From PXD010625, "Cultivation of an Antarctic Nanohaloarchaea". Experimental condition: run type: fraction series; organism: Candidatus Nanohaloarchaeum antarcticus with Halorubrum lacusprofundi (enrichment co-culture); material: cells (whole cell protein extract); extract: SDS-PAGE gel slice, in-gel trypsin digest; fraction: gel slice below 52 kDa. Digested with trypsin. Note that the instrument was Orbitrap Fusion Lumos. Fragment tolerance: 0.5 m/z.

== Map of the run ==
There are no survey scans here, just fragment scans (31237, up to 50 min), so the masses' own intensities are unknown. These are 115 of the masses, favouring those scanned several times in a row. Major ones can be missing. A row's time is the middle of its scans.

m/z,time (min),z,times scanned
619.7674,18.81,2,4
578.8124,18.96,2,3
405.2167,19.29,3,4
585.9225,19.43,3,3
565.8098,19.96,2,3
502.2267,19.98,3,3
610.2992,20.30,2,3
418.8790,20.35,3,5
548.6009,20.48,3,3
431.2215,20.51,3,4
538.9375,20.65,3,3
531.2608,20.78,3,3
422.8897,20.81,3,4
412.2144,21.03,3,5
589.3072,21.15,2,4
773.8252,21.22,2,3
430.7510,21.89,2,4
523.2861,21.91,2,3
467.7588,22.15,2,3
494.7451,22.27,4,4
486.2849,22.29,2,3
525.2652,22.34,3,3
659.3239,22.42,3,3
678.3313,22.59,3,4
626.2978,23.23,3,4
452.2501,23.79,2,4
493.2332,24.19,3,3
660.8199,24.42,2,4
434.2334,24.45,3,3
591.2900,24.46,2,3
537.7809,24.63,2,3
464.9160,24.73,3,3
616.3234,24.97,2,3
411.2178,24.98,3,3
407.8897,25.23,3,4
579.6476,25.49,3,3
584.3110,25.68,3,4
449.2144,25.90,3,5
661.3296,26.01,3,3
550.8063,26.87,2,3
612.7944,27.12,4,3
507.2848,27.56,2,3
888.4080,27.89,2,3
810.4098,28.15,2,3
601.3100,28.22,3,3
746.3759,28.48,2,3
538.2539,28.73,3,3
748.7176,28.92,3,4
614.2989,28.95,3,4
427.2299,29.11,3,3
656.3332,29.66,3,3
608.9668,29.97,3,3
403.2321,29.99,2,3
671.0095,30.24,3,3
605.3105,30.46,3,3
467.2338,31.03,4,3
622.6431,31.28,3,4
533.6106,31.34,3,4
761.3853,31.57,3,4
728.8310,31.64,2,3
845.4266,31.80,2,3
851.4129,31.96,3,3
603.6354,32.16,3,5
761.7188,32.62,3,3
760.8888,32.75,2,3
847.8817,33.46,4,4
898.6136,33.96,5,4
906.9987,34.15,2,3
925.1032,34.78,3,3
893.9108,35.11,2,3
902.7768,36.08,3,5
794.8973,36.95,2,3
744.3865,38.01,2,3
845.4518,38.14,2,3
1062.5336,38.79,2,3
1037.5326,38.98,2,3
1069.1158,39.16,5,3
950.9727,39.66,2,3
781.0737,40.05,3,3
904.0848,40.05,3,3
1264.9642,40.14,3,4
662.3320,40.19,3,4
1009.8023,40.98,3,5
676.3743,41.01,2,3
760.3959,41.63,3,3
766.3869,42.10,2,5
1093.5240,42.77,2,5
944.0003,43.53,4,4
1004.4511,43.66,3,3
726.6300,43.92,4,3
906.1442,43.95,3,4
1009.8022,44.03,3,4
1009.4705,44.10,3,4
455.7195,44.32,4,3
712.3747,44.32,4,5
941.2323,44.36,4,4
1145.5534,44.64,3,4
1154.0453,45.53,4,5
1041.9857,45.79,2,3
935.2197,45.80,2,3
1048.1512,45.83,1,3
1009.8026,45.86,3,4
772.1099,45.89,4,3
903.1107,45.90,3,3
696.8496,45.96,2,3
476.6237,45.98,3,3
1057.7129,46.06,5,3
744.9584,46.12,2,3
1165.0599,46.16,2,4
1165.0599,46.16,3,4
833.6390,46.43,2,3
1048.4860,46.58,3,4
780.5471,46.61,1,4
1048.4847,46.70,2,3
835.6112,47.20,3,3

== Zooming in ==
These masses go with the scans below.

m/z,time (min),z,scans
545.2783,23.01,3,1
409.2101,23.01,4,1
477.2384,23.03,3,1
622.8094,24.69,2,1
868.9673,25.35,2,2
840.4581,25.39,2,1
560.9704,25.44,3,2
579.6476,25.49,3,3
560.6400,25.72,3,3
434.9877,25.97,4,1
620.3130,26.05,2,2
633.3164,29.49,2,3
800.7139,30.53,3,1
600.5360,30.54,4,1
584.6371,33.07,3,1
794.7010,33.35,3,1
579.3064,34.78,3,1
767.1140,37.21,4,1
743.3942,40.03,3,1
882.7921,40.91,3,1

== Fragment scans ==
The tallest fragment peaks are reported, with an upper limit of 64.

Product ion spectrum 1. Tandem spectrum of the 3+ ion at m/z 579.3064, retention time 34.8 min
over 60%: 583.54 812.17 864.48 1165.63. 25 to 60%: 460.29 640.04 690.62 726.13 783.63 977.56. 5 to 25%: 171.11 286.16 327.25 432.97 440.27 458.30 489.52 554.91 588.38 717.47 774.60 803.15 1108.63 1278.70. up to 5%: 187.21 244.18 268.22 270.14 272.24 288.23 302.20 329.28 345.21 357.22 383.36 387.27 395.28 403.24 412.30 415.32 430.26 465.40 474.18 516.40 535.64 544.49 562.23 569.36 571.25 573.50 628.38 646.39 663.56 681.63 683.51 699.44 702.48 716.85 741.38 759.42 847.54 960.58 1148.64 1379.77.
Ion assignments: 460.29 y4 | 588.38 y5 | 717.47 y6 | 864.48 y7 | 432.97 y7²⁺ | 977.56 y8 | 489.52 y8²⁺ | 1108.63 y9 | 554.91 y9²⁺ | 1165.63 y10 | 583.54 y10²⁺ | 1278.70 y11 | 640.04 y11²⁺ | 1379.77 y12 | 690.62 y12²⁺ | 726.13 y13²⁺ | 783.63 y14²⁺ | 812.17 y15²⁺ | 171.11 b2 | 286.16 b3 | 357.22 b4 | 458.30 b5 | 628.38 b7 | 759.42 b8 | 1148.64 b11 | 345.21 y3-H2O | 699.44 y6-H2O | 847.54 y7-NH3 | 960.58 y8-NH3 | 803.15 y15-H2O²⁺ | 268.22 b3-H2O | 440.27 b5-H2O | 741.38 b8-H2O | 430.26 a5
Interpretation: LGDATLGMIFEKPSTR
ID confidence: 0.99

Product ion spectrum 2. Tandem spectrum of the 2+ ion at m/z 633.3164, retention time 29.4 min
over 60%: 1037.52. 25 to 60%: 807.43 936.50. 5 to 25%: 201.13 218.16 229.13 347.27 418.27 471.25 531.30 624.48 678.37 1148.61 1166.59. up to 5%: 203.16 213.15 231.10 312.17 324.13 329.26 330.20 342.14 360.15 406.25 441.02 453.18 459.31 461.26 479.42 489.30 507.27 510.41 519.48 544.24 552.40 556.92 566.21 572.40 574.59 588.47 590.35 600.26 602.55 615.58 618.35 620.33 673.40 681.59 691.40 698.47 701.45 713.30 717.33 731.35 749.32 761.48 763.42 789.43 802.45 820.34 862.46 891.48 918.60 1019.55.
Ion assignments: 218.16 y2 | 347.27 y3 | 418.27 y4 | 531.30 y5 | 678.37 y6 | 807.43 y7 | 936.50 y8 | 1037.52 y9 | 1166.59 y10 | 229.13 b2 | 459.31 b4 | 329.26 y3-H2O | 789.43 y7-H2O | 1019.55 y9-H2O | 1148.61 y10-H2O | 312.17 b3-H2O | 717.33 b6-H2O | 891.48 a8 | 201.13 a2 or y2-NH3
Interpretation: VETEEFIAEAK
ID confidence: 0.99

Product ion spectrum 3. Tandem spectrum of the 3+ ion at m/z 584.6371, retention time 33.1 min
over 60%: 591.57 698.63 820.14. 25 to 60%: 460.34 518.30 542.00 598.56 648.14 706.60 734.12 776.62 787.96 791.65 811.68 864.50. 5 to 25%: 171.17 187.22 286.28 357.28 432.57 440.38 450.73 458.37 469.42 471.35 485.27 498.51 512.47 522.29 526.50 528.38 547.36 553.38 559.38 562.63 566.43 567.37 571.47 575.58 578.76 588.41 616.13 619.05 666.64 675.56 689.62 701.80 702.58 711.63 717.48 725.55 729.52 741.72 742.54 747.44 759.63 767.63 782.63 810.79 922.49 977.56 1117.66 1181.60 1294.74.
Compared with scan 1, this peptide measures about 15.99 Da heavier. Recurring here: that scan's b3, b4, b5, y4, y5, y6, y7 and y8. Moved by the same mass, divided by the ion's charge: that scan's y10 to 1181.60, y10²⁺ to 591.57, y11 to 1294.74, y11²⁺ to 648.14, y12²⁺ to 698.63.
Ion assignments: 460.34 y4 | 588.41 y5 | 717.48 y6 | 864.50 y7 | 977.56 y8 | 1181.60 y10 | 591.57 y10²⁺ | 1294.74 y11 | 648.14 y11²⁺ | 698.63 y12²⁺ | 734.12 y13²⁺ | 791.65 y14²⁺ | 820.14 y15²⁺ | 547.36 y15³⁺ | 171.17 b2 | 286.28 b3 | 357.28 b4 | 458.37 b5 | 518.30 b10²⁺ | 689.62 y12-H2O²⁺ | 782.63 y14-H2O²⁺ | 553.38 b6-H2O | 578.76 parent-H2O³⁺
Interpretation: LGDATLGM(ox)IFEKPSTR
ID confidence: 0.99

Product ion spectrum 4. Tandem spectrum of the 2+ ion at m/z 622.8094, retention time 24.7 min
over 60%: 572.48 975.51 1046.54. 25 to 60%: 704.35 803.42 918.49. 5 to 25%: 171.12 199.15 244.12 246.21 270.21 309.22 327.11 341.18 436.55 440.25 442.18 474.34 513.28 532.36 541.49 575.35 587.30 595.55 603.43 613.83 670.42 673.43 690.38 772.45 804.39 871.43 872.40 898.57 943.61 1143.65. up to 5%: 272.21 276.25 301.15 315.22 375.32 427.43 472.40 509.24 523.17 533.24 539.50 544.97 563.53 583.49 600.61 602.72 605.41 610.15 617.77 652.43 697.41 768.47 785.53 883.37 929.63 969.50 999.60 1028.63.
Ion assignments: 246.21 y2 | 375.32 y3 | 474.34 y4 | 575.35 y5 | 704.35 y6 | 803.42 y7 | 918.49 y8 | 975.51 y9 | 1046.54 y10 | 1143.65 y11 | 572.48 y11²⁺ | 199.15 b2 | 270.21 b3 | 327.11 b4 | 442.18 b5 | 670.42 b7 | 999.60 b10 | 785.53 y7-H2O | 1028.63 y10-H2O | 309.22 b4-H2O | 171.12 a2 | 513.28 a6 | 613.83 parent-H2O²⁺ | 804.39 y7 isotope
Interpretation: TPAGDVETVEAR
ID confidence: 0.99

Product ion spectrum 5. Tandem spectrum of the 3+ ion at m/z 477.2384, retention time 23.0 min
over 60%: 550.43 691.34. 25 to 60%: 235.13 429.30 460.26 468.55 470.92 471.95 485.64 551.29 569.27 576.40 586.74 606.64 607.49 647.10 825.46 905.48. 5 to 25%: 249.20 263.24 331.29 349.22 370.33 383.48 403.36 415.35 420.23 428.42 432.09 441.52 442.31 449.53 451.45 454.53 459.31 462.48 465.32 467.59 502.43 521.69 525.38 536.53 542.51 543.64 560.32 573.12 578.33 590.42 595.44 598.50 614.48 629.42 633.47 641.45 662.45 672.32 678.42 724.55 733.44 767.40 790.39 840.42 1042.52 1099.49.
Ion assignments: 331.29 y3 | 460.26 y4 | 733.44 y6 | 905.48 y8 | 1042.52 y9 | 521.69 y9²⁺ | 578.33 y10²⁺ | 647.10 y11²⁺ | 525.38 b4 | 263.24 b4²⁺ | 349.22 b6²⁺ | 429.30 b7²⁺ | 485.64 b8²⁺ | 1099.49 b9 | 550.43 b9²⁺ | 442.31 y4-H2O | 633.47 b11-H2O²⁺
Interpretation: HHLHGDC(cam)LELAK
ID confidence: 0.99

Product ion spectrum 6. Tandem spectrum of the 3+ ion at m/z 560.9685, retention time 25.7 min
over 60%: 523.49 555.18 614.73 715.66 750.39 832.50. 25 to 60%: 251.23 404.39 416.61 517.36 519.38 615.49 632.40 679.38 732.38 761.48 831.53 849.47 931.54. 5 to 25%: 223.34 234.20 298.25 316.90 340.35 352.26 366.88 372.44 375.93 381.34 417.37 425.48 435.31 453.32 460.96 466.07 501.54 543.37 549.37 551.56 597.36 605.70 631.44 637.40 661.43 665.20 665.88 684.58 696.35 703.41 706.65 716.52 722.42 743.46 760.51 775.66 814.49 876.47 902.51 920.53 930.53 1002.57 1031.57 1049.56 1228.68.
Ion assignments: 404.39 y3 | 519.38 y4 | 632.40 y5 | 316.90 y5²⁺ | 761.48 y6 | 381.34 y6²⁺ | 832.50 y7 | 931.54 y8 | 1002.57 y9 | 1228.68 y11 | 614.73 y11²⁺ | 715.66 y13²⁺ | 523.49 y14³⁺ | 251.23 b2 | 352.26 b3 | 453.32 b4 | 679.38 b6 | 340.35 b6²⁺ | 750.39 b7 | 375.93 b7²⁺ | 849.47 b8 | 425.48 b8²⁺ | 920.53 b9 | 460.96 b9²⁺ | 1049.56 b10 | 743.46 y6-H2O | 814.49 y7-H2O | 435.31 b4-H2O | 661.43 b6-H2O | 732.38 b7-H2O | 366.88 b7-H2O²⁺ | 902.51 b9-H2O | 1031.57 b10-H2O | 555.18 parent-H2O³⁺
Interpretation: LHTTPEAVAELN(deam)TRK
ID confidence: 0.98

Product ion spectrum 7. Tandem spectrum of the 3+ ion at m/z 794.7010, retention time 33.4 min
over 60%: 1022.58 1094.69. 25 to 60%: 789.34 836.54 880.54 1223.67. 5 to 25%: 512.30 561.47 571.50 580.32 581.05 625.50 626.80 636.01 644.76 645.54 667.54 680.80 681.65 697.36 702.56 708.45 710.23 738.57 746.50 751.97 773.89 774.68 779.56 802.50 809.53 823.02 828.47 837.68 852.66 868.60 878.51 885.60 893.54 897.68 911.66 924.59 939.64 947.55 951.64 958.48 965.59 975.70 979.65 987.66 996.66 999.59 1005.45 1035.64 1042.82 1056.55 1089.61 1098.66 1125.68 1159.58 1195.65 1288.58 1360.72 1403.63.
Ion assignments: 561.47 y4 | 708.45 y5 | 779.56 y6 | 836.54 y7 | 965.59 y8 | 1022.58 y9 | 1159.58 y10 | 580.32 y10²⁺ | 1288.58 y11 | 1403.63 y12 | 702.56 y12²⁺ | 751.97 y13²⁺ | 823.02 y15²⁺ | 667.54 y18³⁺ | 512.30 b4 | 625.50 b5 | 738.57 b6 | 809.53 b7 | 880.54 b8 | 979.65 b9 | 1094.69 b10 | 1223.67 b11 | 1360.72 b12 | 773.89 b14²⁺ | 802.50 b15²⁺ | 911.66 b17²⁺ | 975.70 b18²⁺ | 947.55 y8-H2O | 1005.45 y9-NH3 | 571.50 y10-H2O²⁺ | 636.01 y11-H2O²⁺ | 951.64 a9 | 837.68 y7 isotope
Interpretation: (pyro)-QRDELLAAVDEHGEGAFQREE
ID confidence: 0.99

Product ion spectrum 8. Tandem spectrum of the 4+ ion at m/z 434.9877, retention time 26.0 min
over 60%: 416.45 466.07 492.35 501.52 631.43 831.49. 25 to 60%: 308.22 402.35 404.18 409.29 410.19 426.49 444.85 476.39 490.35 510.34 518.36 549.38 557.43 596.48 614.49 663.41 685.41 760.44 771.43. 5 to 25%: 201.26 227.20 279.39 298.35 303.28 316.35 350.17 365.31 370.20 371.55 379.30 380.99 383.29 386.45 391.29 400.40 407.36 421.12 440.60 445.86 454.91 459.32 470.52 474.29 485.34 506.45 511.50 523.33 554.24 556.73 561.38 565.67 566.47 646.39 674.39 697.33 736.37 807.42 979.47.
Ion assignments: 303.28 y2 | 518.36 y4 | 631.43 y5 | 316.35 y5²⁺ | 760.44 y6 | 380.99 y6²⁺ | 831.49 y7 | 416.45 y7²⁺ | 466.07 y8²⁺ | 501.52 y9²⁺ | 614.49 y11²⁺ | 410.19 y11³⁺ | 308.22 b2 | 409.29 b3 | 510.34 b4 | 736.37 b6 | 807.42 b7 | 391.29 b3-H2O | 404.18 y3 or b7²⁺ | 511.50 b4 isotope
Interpretation: LH(cam)TTPEAVAELNTRK
ID confidence: 0.55
Runners-up: (cam)-LHTTPEAVAELNTRK (prob. 0.35)
The fragments leave the site open.

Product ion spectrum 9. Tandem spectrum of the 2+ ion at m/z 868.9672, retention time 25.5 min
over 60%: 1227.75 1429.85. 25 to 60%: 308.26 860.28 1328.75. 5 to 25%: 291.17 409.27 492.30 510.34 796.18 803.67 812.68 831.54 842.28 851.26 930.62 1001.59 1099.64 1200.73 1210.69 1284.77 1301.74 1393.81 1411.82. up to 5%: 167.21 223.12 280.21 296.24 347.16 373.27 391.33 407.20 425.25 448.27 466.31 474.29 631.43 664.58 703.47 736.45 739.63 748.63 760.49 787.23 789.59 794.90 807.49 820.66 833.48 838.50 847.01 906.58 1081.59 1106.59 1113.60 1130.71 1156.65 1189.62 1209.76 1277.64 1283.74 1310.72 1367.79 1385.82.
Ion assignments: 631.43 y5 | 760.49 y6 | 831.54 y7 | 930.62 y8 | 1001.59 y9 | 1130.71 y10 | 1227.75 y11 | 1328.75 y12 | 1429.85 y13 | 812.68 y14²⁺ | 308.26 b2 | 409.27 b3 | 510.34 b4 | 736.45 b6 | 807.49 b7 | 906.58 b8 | 1106.59 b10 | 1113.60 y10-NH3 | 1209.76 y11-H2O | 1210.69 y11-NH3 | 1310.72 y12-H2O | 1411.82 y13-H2O | 803.67 y14-H2O²⁺ | 291.17 b2-NH3 | 391.33 b3-H2O | 492.30 b4-H2O | 789.59 b7-H2O | 280.21 a2 | 860.28 parent-H2O²⁺
Interpretation: LH(cam)TTPEAVAELNTRK
ID confidence: 0.85
Runners-up: something else (prob. 0.15)

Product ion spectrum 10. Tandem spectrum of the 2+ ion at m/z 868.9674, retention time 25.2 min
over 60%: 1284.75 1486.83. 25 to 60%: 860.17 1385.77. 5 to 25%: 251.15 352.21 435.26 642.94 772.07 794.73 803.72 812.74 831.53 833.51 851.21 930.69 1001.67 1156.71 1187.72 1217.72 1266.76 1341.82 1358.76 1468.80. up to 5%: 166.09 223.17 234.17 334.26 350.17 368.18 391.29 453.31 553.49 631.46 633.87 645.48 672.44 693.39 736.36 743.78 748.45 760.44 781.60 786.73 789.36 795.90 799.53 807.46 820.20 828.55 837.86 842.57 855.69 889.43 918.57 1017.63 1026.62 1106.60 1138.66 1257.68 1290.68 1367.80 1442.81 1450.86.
Same precursor as scan 9 and at about the same time. A modification may sit on another residue here, which would move the fragments between the two sites. The peaks in common include that scan's b7, b10, y5, y6, y7, y8, y9 and y14²⁺.
Ion assignments: 631.46 y5 | 760.44 y6 | 831.53 y7 | 930.69 y8 | 1001.67 y9 | 1187.72 y10 | 1284.75 y11 | 642.94 y11²⁺ | 1385.77 y12 | 693.39 y12²⁺ | 1486.83 y13 | 812.74 y14²⁺ | 251.15 b2 | 352.21 b3 | 453.31 b4 | 736.36 b6 | 807.46 b7 | 1106.60 b10 | 1266.76 y11-H2O | 1367.80 y12-H2O | 1468.80 y13-H2O | 803.72 y14-H2O²⁺ | 234.17 b2-NH3 | 334.26 b3-H2O | 435.26 b4-H2O | 789.36 b7-H2O | 223.17 a2 | 860.17 parent-H2O²⁺
Interpretation: LHTTPE(cam)AVAELNTRK
ID confidence: 0.90

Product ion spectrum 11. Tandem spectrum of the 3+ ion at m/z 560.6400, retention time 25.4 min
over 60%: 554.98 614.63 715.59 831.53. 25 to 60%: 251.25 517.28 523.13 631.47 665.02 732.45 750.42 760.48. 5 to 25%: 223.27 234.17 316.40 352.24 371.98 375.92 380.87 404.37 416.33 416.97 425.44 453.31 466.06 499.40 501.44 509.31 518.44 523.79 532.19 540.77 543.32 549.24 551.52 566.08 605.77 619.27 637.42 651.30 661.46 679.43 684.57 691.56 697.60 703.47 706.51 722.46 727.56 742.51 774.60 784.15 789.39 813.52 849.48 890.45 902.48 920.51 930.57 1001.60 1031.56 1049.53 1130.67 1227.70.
Relative to scan 9, this peptide measures about 57.02 Da lighter. The peaks in common include that scan's y5, y6, y7, y8, y9, y10 and y11. Shifted by that mass: that scan's b2 to 251.25, b3 to 352.24, b4 to 453.31, b6 to 679.43, b7 to 750.42.
Ion assignments: 404.37 y3 | 631.47 y5 | 316.40 y5²⁺ | 760.48 y6 | 380.87 y6²⁺ | 831.53 y7 | 930.57 y8 | 466.06 y8²⁺ | 1001.60 y9 | 501.44 y9²⁺ | 1130.67 y10 | 566.08 y10²⁺ | 1227.70 y11 | 614.63 y11²⁺ | 665.02 y12²⁺ | 715.59 y13²⁺ | 784.15 y14²⁺ | 523.13 y14³⁺ | 251.25 b2 | 352.24 b3 | 453.31 b4 | 679.43 b6 | 750.42 b7 | 375.92 b7²⁺ | 849.48 b8 | 425.44 b8²⁺ | 920.51 b9 | 1049.53 b10 | 742.51 y6-H2O | 813.52 y7-H2O | 706.51 y13-H2O²⁺ | 661.46 b6-H2O | 732.45 b7-H2O | 902.48 b9-H2O | 1031.56 b10-H2O | 223.27 a2 | 416.33 y7²⁺ or b8-H2O²⁺ | 554.98 parent-H2O³⁺
Interpretation: LHTTPEAVAELNTRK
ID confidence: 0.99

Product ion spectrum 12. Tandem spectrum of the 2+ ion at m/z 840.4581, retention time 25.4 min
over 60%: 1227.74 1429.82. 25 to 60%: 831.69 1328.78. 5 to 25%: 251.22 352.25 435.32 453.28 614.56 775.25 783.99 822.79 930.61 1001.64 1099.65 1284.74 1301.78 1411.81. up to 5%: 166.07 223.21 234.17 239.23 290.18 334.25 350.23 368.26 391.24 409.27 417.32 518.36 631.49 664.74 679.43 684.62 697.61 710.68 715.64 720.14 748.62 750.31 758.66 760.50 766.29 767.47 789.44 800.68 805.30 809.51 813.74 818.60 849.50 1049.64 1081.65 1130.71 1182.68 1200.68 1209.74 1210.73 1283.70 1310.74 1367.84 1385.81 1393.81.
The same neutral mass as scan 11, in a different charge state and at about the same time. Recurring here: scan 11's y5, y6, y8, y9, y10, y11, y13²⁺ and y14²⁺.
Ion assignments: 518.36 y4 | 631.49 y5 | 760.50 y6 | 930.61 y8 | 1001.64 y9 | 1130.71 y10 | 1227.74 y11 | 1328.78 y12 | 1429.82 y13 | 715.64 y13²⁺ | 783.99 y14²⁺ | 251.22 b2 | 352.25 b3 | 453.28 b4 | 679.43 b6 | 849.50 b8 | 767.47 b14²⁺ | 1209.74 y11-H2O | 1210.73 y11-NH3 | 1310.74 y12-H2O | 1411.81 y13-H2O | 775.25 y14-H2O²⁺ | 234.17 b2-NH3 | 334.25 b3-H2O | 435.32 b4-H2O | 223.21 a2 | 831.69 parent-H2O²⁺
Interpretation: LHTTPEAVAELNTRK
ID confidence: 0.99

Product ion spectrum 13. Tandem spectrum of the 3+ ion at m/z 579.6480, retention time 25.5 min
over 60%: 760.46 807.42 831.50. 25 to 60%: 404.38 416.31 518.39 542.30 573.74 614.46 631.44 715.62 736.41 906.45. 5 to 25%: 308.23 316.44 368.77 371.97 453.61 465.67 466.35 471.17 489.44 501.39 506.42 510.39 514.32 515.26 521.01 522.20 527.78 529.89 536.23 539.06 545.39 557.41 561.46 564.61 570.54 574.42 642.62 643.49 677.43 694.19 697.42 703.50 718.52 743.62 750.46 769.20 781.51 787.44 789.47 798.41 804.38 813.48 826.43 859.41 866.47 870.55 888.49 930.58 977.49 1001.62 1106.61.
Ion assignments: 518.39 y4 | 631.44 y5 | 760.46 y6 | 831.50 y7 | 416.31 y7²⁺ | 930.58 y8 | 1001.62 y9 | 614.46 y11²⁺ | 715.62 y13²⁺ | 308.23 b2 | 510.39 b4 | 736.41 b6 | 368.77 b6²⁺ | 807.42 b7 | 906.45 b8 | 977.49 b9 | 489.44 b9²⁺ | 1106.61 b10 | 789.47 b7-H2O | 888.49 b8-H2O | 404.38 y3 or b7²⁺ | 501.39 y9²⁺ or y4-NH3 | 573.74 parent-H2O³⁺
Interpretation: (cam)-LHTTPEAVAELNTRK
ID confidence: 0.45
Runners-up: LH(cam)TTPEAVAELNTRK (prob. 0.25); something else (prob. 0.30)
The fragments leave the site open.

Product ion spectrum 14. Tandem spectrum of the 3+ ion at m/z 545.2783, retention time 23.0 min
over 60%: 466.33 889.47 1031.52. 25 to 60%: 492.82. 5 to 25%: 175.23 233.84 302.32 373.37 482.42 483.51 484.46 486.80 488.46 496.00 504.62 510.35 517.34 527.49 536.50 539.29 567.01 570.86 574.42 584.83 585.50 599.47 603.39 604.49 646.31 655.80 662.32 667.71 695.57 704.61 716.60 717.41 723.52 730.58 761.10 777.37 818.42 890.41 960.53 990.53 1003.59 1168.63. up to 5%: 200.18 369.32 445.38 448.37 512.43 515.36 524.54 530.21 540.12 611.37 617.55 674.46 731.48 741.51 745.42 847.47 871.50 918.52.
Ion assignments: 175.23 y1 | 369.32 y3 | 466.33 y4 | 233.84 y4²⁺ | 603.39 y5 | 302.32 y5²⁺ | 674.46 y6 | 745.42 y7 | 373.37 y7²⁺ | 704.61 y12²⁺ | 761.10 y13²⁺ | 512.43 b4 | 889.47 b7 | 445.38 b7²⁺ | 960.53 b8 | 1031.52 b9 | 1168.63 b10 | 584.83 b10²⁺ | 662.32 b12²⁺ | 730.58 b13²⁺ | 448.37 y4-H2O | 990.53 y9-NH3 | 871.50 b7-H2O | 484.46 a4 | 599.47 a5 | 1003.59 a9 | 539.29 parent-H2O³⁺ | 604.49 y5 isotope | 890.41 b7 isotope
Interpretation: IIERDFDAAHPGHR
ID confidence: 0.99

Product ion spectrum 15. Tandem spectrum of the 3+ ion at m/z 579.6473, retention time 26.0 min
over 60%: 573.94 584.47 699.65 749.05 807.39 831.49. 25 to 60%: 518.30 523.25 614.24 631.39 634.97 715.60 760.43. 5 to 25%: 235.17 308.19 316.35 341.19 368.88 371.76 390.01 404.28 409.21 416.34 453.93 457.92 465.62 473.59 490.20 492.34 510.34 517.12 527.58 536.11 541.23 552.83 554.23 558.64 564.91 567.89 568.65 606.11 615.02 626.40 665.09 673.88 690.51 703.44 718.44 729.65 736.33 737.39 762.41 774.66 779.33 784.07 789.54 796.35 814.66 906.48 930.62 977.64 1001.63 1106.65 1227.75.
Same neutral mass as scan 10, at another charge. A modification may sit on another residue here, which would move the fragments between the two sites. The peaks in common include scan 10's b6, b7, b10, y5, y6, y7, y8 and y9.
Ion assignments: 404.28 y3 | 518.30 y4 | 631.39 y5 | 316.35 y5²⁺ | 760.43 y6 | 831.49 y7 | 416.34 y7²⁺ | 930.62 y8 | 1001.63 y9 | 1227.75 y11 | 614.24 y11²⁺ | 665.09 y12²⁺ | 715.60 y13²⁺ | 784.07 y14²⁺ | 523.25 y14³⁺ | 308.19 b2 | 409.21 b3 | 510.34 b4 | 736.33 b6 | 368.88 b6²⁺ | 807.39 b7 | 906.48 b8 | 453.93 b8²⁺ | 977.64 b9 | 1106.65 b10 | 554.23 b10²⁺ | 492.34 b4-H2O or y9-H2O²⁺ | 573.94 parent-H2O³⁺ | 737.39 b6 isotope
Interpretation: (cam)-LHTTPEAVAELNTRK
ID confidence: 0.80
Runners-up: LH(cam)TTPEAVAELNTRK (prob. 0.10)
The fragments leave the site open.

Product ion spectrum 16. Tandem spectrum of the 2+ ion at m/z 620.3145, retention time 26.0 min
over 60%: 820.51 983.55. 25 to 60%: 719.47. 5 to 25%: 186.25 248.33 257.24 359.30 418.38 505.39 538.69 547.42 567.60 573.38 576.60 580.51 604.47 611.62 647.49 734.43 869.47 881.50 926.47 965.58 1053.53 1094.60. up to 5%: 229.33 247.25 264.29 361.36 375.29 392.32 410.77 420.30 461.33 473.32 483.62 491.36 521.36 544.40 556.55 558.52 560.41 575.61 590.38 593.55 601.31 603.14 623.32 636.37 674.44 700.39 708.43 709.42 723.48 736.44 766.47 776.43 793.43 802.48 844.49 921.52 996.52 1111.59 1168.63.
Ion assignments: 248.33 y2 | 361.36 y3 | 418.38 y4 | 505.39 y5 | 604.47 y6 | 719.47 y7 | 820.51 y8 | 410.77 y8²⁺ | 983.55 y9 | 1111.59 y10 | 1168.63 y11 | 257.24 b3 | 420.30 b4 | 521.36 b5 | 636.37 b6 | 802.48 y8-H2O | 965.58 y9-H2O | 1094.60 y10-NH3 | 547.42 y10-H2O²⁺ | 392.32 a4 | 611.62 parent-H2O²⁺
Interpretation: AGQYTDVSGITK
ID confidence: 0.99

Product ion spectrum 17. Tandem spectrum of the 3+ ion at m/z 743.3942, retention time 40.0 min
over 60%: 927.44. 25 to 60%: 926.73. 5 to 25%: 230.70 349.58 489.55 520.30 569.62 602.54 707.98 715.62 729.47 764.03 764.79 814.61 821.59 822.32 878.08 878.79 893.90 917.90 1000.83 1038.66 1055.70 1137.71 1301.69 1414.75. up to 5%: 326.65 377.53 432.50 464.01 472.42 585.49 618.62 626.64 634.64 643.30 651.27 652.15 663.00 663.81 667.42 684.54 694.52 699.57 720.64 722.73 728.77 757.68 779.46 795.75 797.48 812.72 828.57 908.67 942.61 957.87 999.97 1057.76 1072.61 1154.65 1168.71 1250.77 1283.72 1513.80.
Ion assignments: 432.50 y4 | 489.55 y5 | 602.54 y6 | 715.62 y7 | 814.61 y8 | 1055.70 y11 | 1168.71 y12 | 663.00 y13²⁺ | 720.64 y14²⁺ | 764.03 y15²⁺ | 821.59 y16²⁺ | 878.08 y17²⁺ | 926.73 y18²⁺ | 1057.76 y20²⁺ | 1301.69 b13 | 1414.75 b14 | 707.98 b14²⁺ | 1513.80 b15 | 757.68 b15²⁺ | 1038.66 y11-NH3 | 1283.72 b13-H2O | 927.44 b19²⁺ or y9
Interpretation: GGDFPLDSDRLGALVLLGGAER
ID confidence: 0.99

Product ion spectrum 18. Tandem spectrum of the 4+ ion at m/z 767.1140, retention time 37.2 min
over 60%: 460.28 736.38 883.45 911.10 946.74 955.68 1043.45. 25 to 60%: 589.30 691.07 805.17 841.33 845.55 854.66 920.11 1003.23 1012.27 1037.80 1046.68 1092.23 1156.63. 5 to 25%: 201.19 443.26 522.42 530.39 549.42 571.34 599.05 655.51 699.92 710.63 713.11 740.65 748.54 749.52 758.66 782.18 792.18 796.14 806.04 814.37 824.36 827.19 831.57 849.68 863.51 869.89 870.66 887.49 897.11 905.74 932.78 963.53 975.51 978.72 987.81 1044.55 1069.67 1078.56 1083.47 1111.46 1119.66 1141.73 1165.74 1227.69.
Ion assignments: 460.28 y4 | 589.30 y5 | 736.38 y6 | 883.45 y7 | 1043.45 y8 | 522.42 y8²⁺ | 1156.63 y9 | 1227.69 y10 | 530.39 b5 | 863.51 b17²⁺ | 920.11 b18²⁺ | 955.68 b19²⁺ | 1012.27 b20²⁺ | 1092.23 b21²⁺ | 1165.74 b22²⁺ | 443.26 y4-NH3 | 571.34 y5-H2O | 887.49 y16-H2O²⁺ | 911.10 b18-H2O²⁺ | 1003.23 b20-H2O²⁺ | 201.19 a2 | 975.51 a10 | 946.74 y26³⁺ or b19-H2O²⁺ | 1044.55 y8 isotope
Interpretation: EVADDPAAYADRHAGSVLALC(cam)FFEPSTR
ID confidence: 0.90

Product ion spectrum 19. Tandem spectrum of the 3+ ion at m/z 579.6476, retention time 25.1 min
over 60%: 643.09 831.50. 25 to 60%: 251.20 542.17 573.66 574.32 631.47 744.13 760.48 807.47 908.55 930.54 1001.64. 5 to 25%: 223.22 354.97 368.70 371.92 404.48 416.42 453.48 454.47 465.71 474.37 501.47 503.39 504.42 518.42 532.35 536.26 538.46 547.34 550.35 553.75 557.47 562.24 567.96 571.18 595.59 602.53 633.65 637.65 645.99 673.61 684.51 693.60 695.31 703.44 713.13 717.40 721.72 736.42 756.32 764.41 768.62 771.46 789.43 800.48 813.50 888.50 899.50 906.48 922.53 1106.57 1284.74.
The same neutral mass as scan 10, at another charge and at about the same time. The peaks in common include that scan's y5, y6, y7, y8, y9, y11, y11²⁺ and y12²⁺.
Ion assignments: 518.42 y4 | 631.47 y5 | 760.48 y6 | 831.50 y7 | 416.42 y7²⁺ | 930.54 y8 | 465.71 y8²⁺ | 1001.64 y9 | 1284.74 y11 | 643.09 y11²⁺ | 693.60 y12²⁺ | 744.13 y13²⁺ | 542.17 y14³⁺ | 251.20 b2 | 550.35 b5 | 736.42 b6 | 368.70 b6²⁺ | 807.47 b7 | 404.48 b7²⁺ | 906.48 b8 | 1106.57 b10 | 553.75 b10²⁺ | 371.92 y6-H2O²⁺ | 813.50 y7-H2O | 684.51 y12-H2O²⁺ | 532.35 b5-H2O | 789.43 b7-H2O | 888.50 b8-H2O | 223.22 a2 | 573.66 parent-H2O³⁺
Interpretation: LHTTPE(cam)AVAELNTRK
ID confidence: 0.90

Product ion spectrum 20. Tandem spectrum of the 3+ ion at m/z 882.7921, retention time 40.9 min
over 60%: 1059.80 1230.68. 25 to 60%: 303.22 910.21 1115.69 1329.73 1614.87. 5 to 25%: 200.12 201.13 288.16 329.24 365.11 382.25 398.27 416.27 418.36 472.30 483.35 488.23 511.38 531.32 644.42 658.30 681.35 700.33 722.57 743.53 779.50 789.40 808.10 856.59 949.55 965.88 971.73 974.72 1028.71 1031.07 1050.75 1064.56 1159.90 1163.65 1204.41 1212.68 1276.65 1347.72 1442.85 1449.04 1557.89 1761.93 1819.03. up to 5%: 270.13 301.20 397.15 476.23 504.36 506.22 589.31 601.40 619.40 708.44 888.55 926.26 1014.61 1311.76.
Ion assignments: 303.22 y2 | 418.36 y3 | 531.32 y4 | 644.42 y5 | 743.53 y6 | 856.59 y7 | 971.73 y8 | 1028.71 y9 | 1115.69 y10 | 1230.68 y11 | 1329.73 y12 | 1442.85 y13 | 1557.89 y14 | 779.50 y14²⁺ | 1614.87 y15 | 808.10 y15²⁺ | 1761.93 y16 | 1819.03 y17 | 910.21 y17²⁺ | 974.72 y18²⁺ | 1031.07 y19²⁺ | 1059.80 y20²⁺ | 1159.90 y22²⁺ | 200.12 b3 | 329.24 b4 | 416.27 b5 | 1212.68 y11-H2O | 1311.76 y12-H2O | 1050.75 y20-H2O²⁺ | 398.27 b5-H2O | 681.35 b8-H2O | 1014.61 b11-H2O | 1163.65 b24-H2O²⁺ | 301.20 a4
Interpretation: GAAESIGLEGFGDLVDSGDIVILDKR
ID confidence: 0.99

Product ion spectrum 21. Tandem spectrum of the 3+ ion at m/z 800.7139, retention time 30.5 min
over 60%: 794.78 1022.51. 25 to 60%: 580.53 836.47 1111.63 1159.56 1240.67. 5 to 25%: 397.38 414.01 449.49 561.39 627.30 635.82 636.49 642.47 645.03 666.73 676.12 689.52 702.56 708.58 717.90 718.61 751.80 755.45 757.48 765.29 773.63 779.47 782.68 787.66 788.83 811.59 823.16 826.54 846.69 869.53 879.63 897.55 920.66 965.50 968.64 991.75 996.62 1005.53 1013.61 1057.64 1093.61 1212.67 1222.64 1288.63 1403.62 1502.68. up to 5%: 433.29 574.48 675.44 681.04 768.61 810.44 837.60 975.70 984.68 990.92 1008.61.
Ion assignments: 433.29 y3 | 561.39 y4 | 779.47 y6 | 836.47 y7 | 965.50 y8 | 1022.51 y9 | 1159.56 y10 | 580.53 y10²⁺ | 1288.63 y11 | 645.03 y11²⁺ | 1403.62 y12 | 702.56 y12²⁺ | 1502.68 y13 | 787.66 y14²⁺ | 823.16 y15²⁺ | 642.47 b5 | 755.45 b6 | 826.54 b7 | 897.55 b8 | 449.49 b8²⁺ | 996.62 b9 | 1111.63 b10 | 1240.67 b11 | 689.52 b12²⁺ | 717.90 b13²⁺ | 782.68 b14²⁺ | 846.69 b16²⁺ | 1005.53 y9-NH3 | 635.82 y11-H2O²⁺ | 1093.61 b10-H2O | 1222.64 b11-H2O | 869.53 a8 | 968.64 a9 | 1212.67 a11 | 708.58 b19³⁺ or y5 | 751.80 y13²⁺ or b20³⁺ | 794.78 parent-H2O³⁺ | 837.60 y7 isotope
Interpretation: QRDELLAAVDEHGEGAFQREE as its M+1 isotope
ID confidence: 0.99

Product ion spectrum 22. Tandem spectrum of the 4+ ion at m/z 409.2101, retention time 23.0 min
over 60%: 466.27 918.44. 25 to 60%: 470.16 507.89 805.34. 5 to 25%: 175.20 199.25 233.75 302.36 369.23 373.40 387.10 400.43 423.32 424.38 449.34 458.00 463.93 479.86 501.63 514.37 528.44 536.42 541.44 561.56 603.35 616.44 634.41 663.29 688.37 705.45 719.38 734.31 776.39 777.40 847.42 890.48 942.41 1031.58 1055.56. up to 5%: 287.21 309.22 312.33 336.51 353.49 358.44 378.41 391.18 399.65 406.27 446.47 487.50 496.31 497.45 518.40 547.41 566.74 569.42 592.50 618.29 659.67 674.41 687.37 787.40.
Same neutral mass as scan 14, at another charge and at about the same time. Recurring here: scan 14's y1, y3, y4, y4²⁺, y5, y5²⁺, y6 and y7²⁺.
Ion assignments: 175.20 y1 | 312.33 y2 | 369.23 y3 | 466.27 y4 | 233.75 y4²⁺ | 603.35 y5 | 302.36 y5²⁺ | 674.41 y6 | 373.40 y7²⁺ | 470.16 y12³⁺ | 507.89 y13³⁺ | 1031.58 b9 | 449.34 y4-NH3 | 199.25 a2
Interpretation: IIERDFDAAHPGHR
ID confidence: 0.99

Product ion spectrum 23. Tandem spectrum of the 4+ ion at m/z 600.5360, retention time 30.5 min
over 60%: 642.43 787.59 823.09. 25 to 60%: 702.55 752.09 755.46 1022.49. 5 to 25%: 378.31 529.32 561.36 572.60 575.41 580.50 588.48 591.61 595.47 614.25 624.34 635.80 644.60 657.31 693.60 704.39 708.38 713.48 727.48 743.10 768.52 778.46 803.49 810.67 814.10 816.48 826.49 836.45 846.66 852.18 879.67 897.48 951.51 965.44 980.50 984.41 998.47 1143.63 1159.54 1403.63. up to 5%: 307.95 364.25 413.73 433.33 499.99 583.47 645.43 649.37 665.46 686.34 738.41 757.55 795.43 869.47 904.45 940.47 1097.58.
Against scan 7, this peptide measures about 17.03 Da heavier. Shared peaks include that scan's y8, y9, y10, y10²⁺, y12, y12²⁺, y13²⁺ and y15²⁺. Moved by the same mass: that scan's b4 to 529.32, b5 to 642.43, b6 to 755.46, b7 to 826.49, b8 to 897.48.
Ion assignments: 433.33 y3 | 561.36 y4 | 708.38 y5 | 836.45 y7 | 965.44 y8 | 1022.49 y9 | 1159.54 y10 | 580.50 y10²⁺ | 644.60 y11²⁺ | 1403.63 y12 | 702.55 y12²⁺ | 752.09 y13²⁺ | 787.59 y14²⁺ | 823.09 y15²⁺ | 879.67 y16²⁺ | 529.32 b4 | 642.43 b5 | 755.46 b6 | 378.31 b6²⁺ | 826.49 b7 | 413.73 b7²⁺ | 897.48 b8 | 846.66 b16²⁺ | 635.80 y11-H2O²⁺ | 814.10 y15-H2O²⁺ | 738.41 b6-NH3 | 727.48 a6
Interpretation: QRDELLAAVDEHGEGAFQREE
ID confidence: 0.99

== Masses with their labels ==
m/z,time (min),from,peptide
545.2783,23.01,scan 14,IIERDFDAAHPGHR
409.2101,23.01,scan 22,IIERDFDAAHPGHR
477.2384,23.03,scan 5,HHLHGDC(cam)LELAK
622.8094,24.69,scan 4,TPAGDVETVEAR
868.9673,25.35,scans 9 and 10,LHTTPE(cam)AVAELNTRK
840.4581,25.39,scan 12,LHTTPEAVAELNTRK
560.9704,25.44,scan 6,LHTTPEAVAELN(deam)TRK
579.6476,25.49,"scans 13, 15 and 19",LHTTPE(cam)AVAELNTRK
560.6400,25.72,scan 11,LHTTPEAVAELNTRK
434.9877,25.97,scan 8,LH(cam)TTPEAVAELNTRK (site uncertain)
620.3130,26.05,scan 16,AGQYTDVSGITK
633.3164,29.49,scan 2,VETEEFIAEAK
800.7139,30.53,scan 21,QRDELLAAVDEHGEGAFQREE as its M+1 isotope
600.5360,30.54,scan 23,QRDELLAAVDEHGEGAFQREE
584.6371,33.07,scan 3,LGDATLGM(ox)IFEKPSTR
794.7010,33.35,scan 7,(pyro)-QRDELLAAVDEHGEGAFQREE
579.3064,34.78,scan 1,LGDATLGMIFEKPSTR
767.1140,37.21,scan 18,EVADDPAAYADRHAGSVLALC(cam)FFEPSTR
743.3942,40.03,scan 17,GGDFPLDSDRLGALVLLGGAER
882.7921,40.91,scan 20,GAAESIGLEGFGDLVDSGDIVILDKR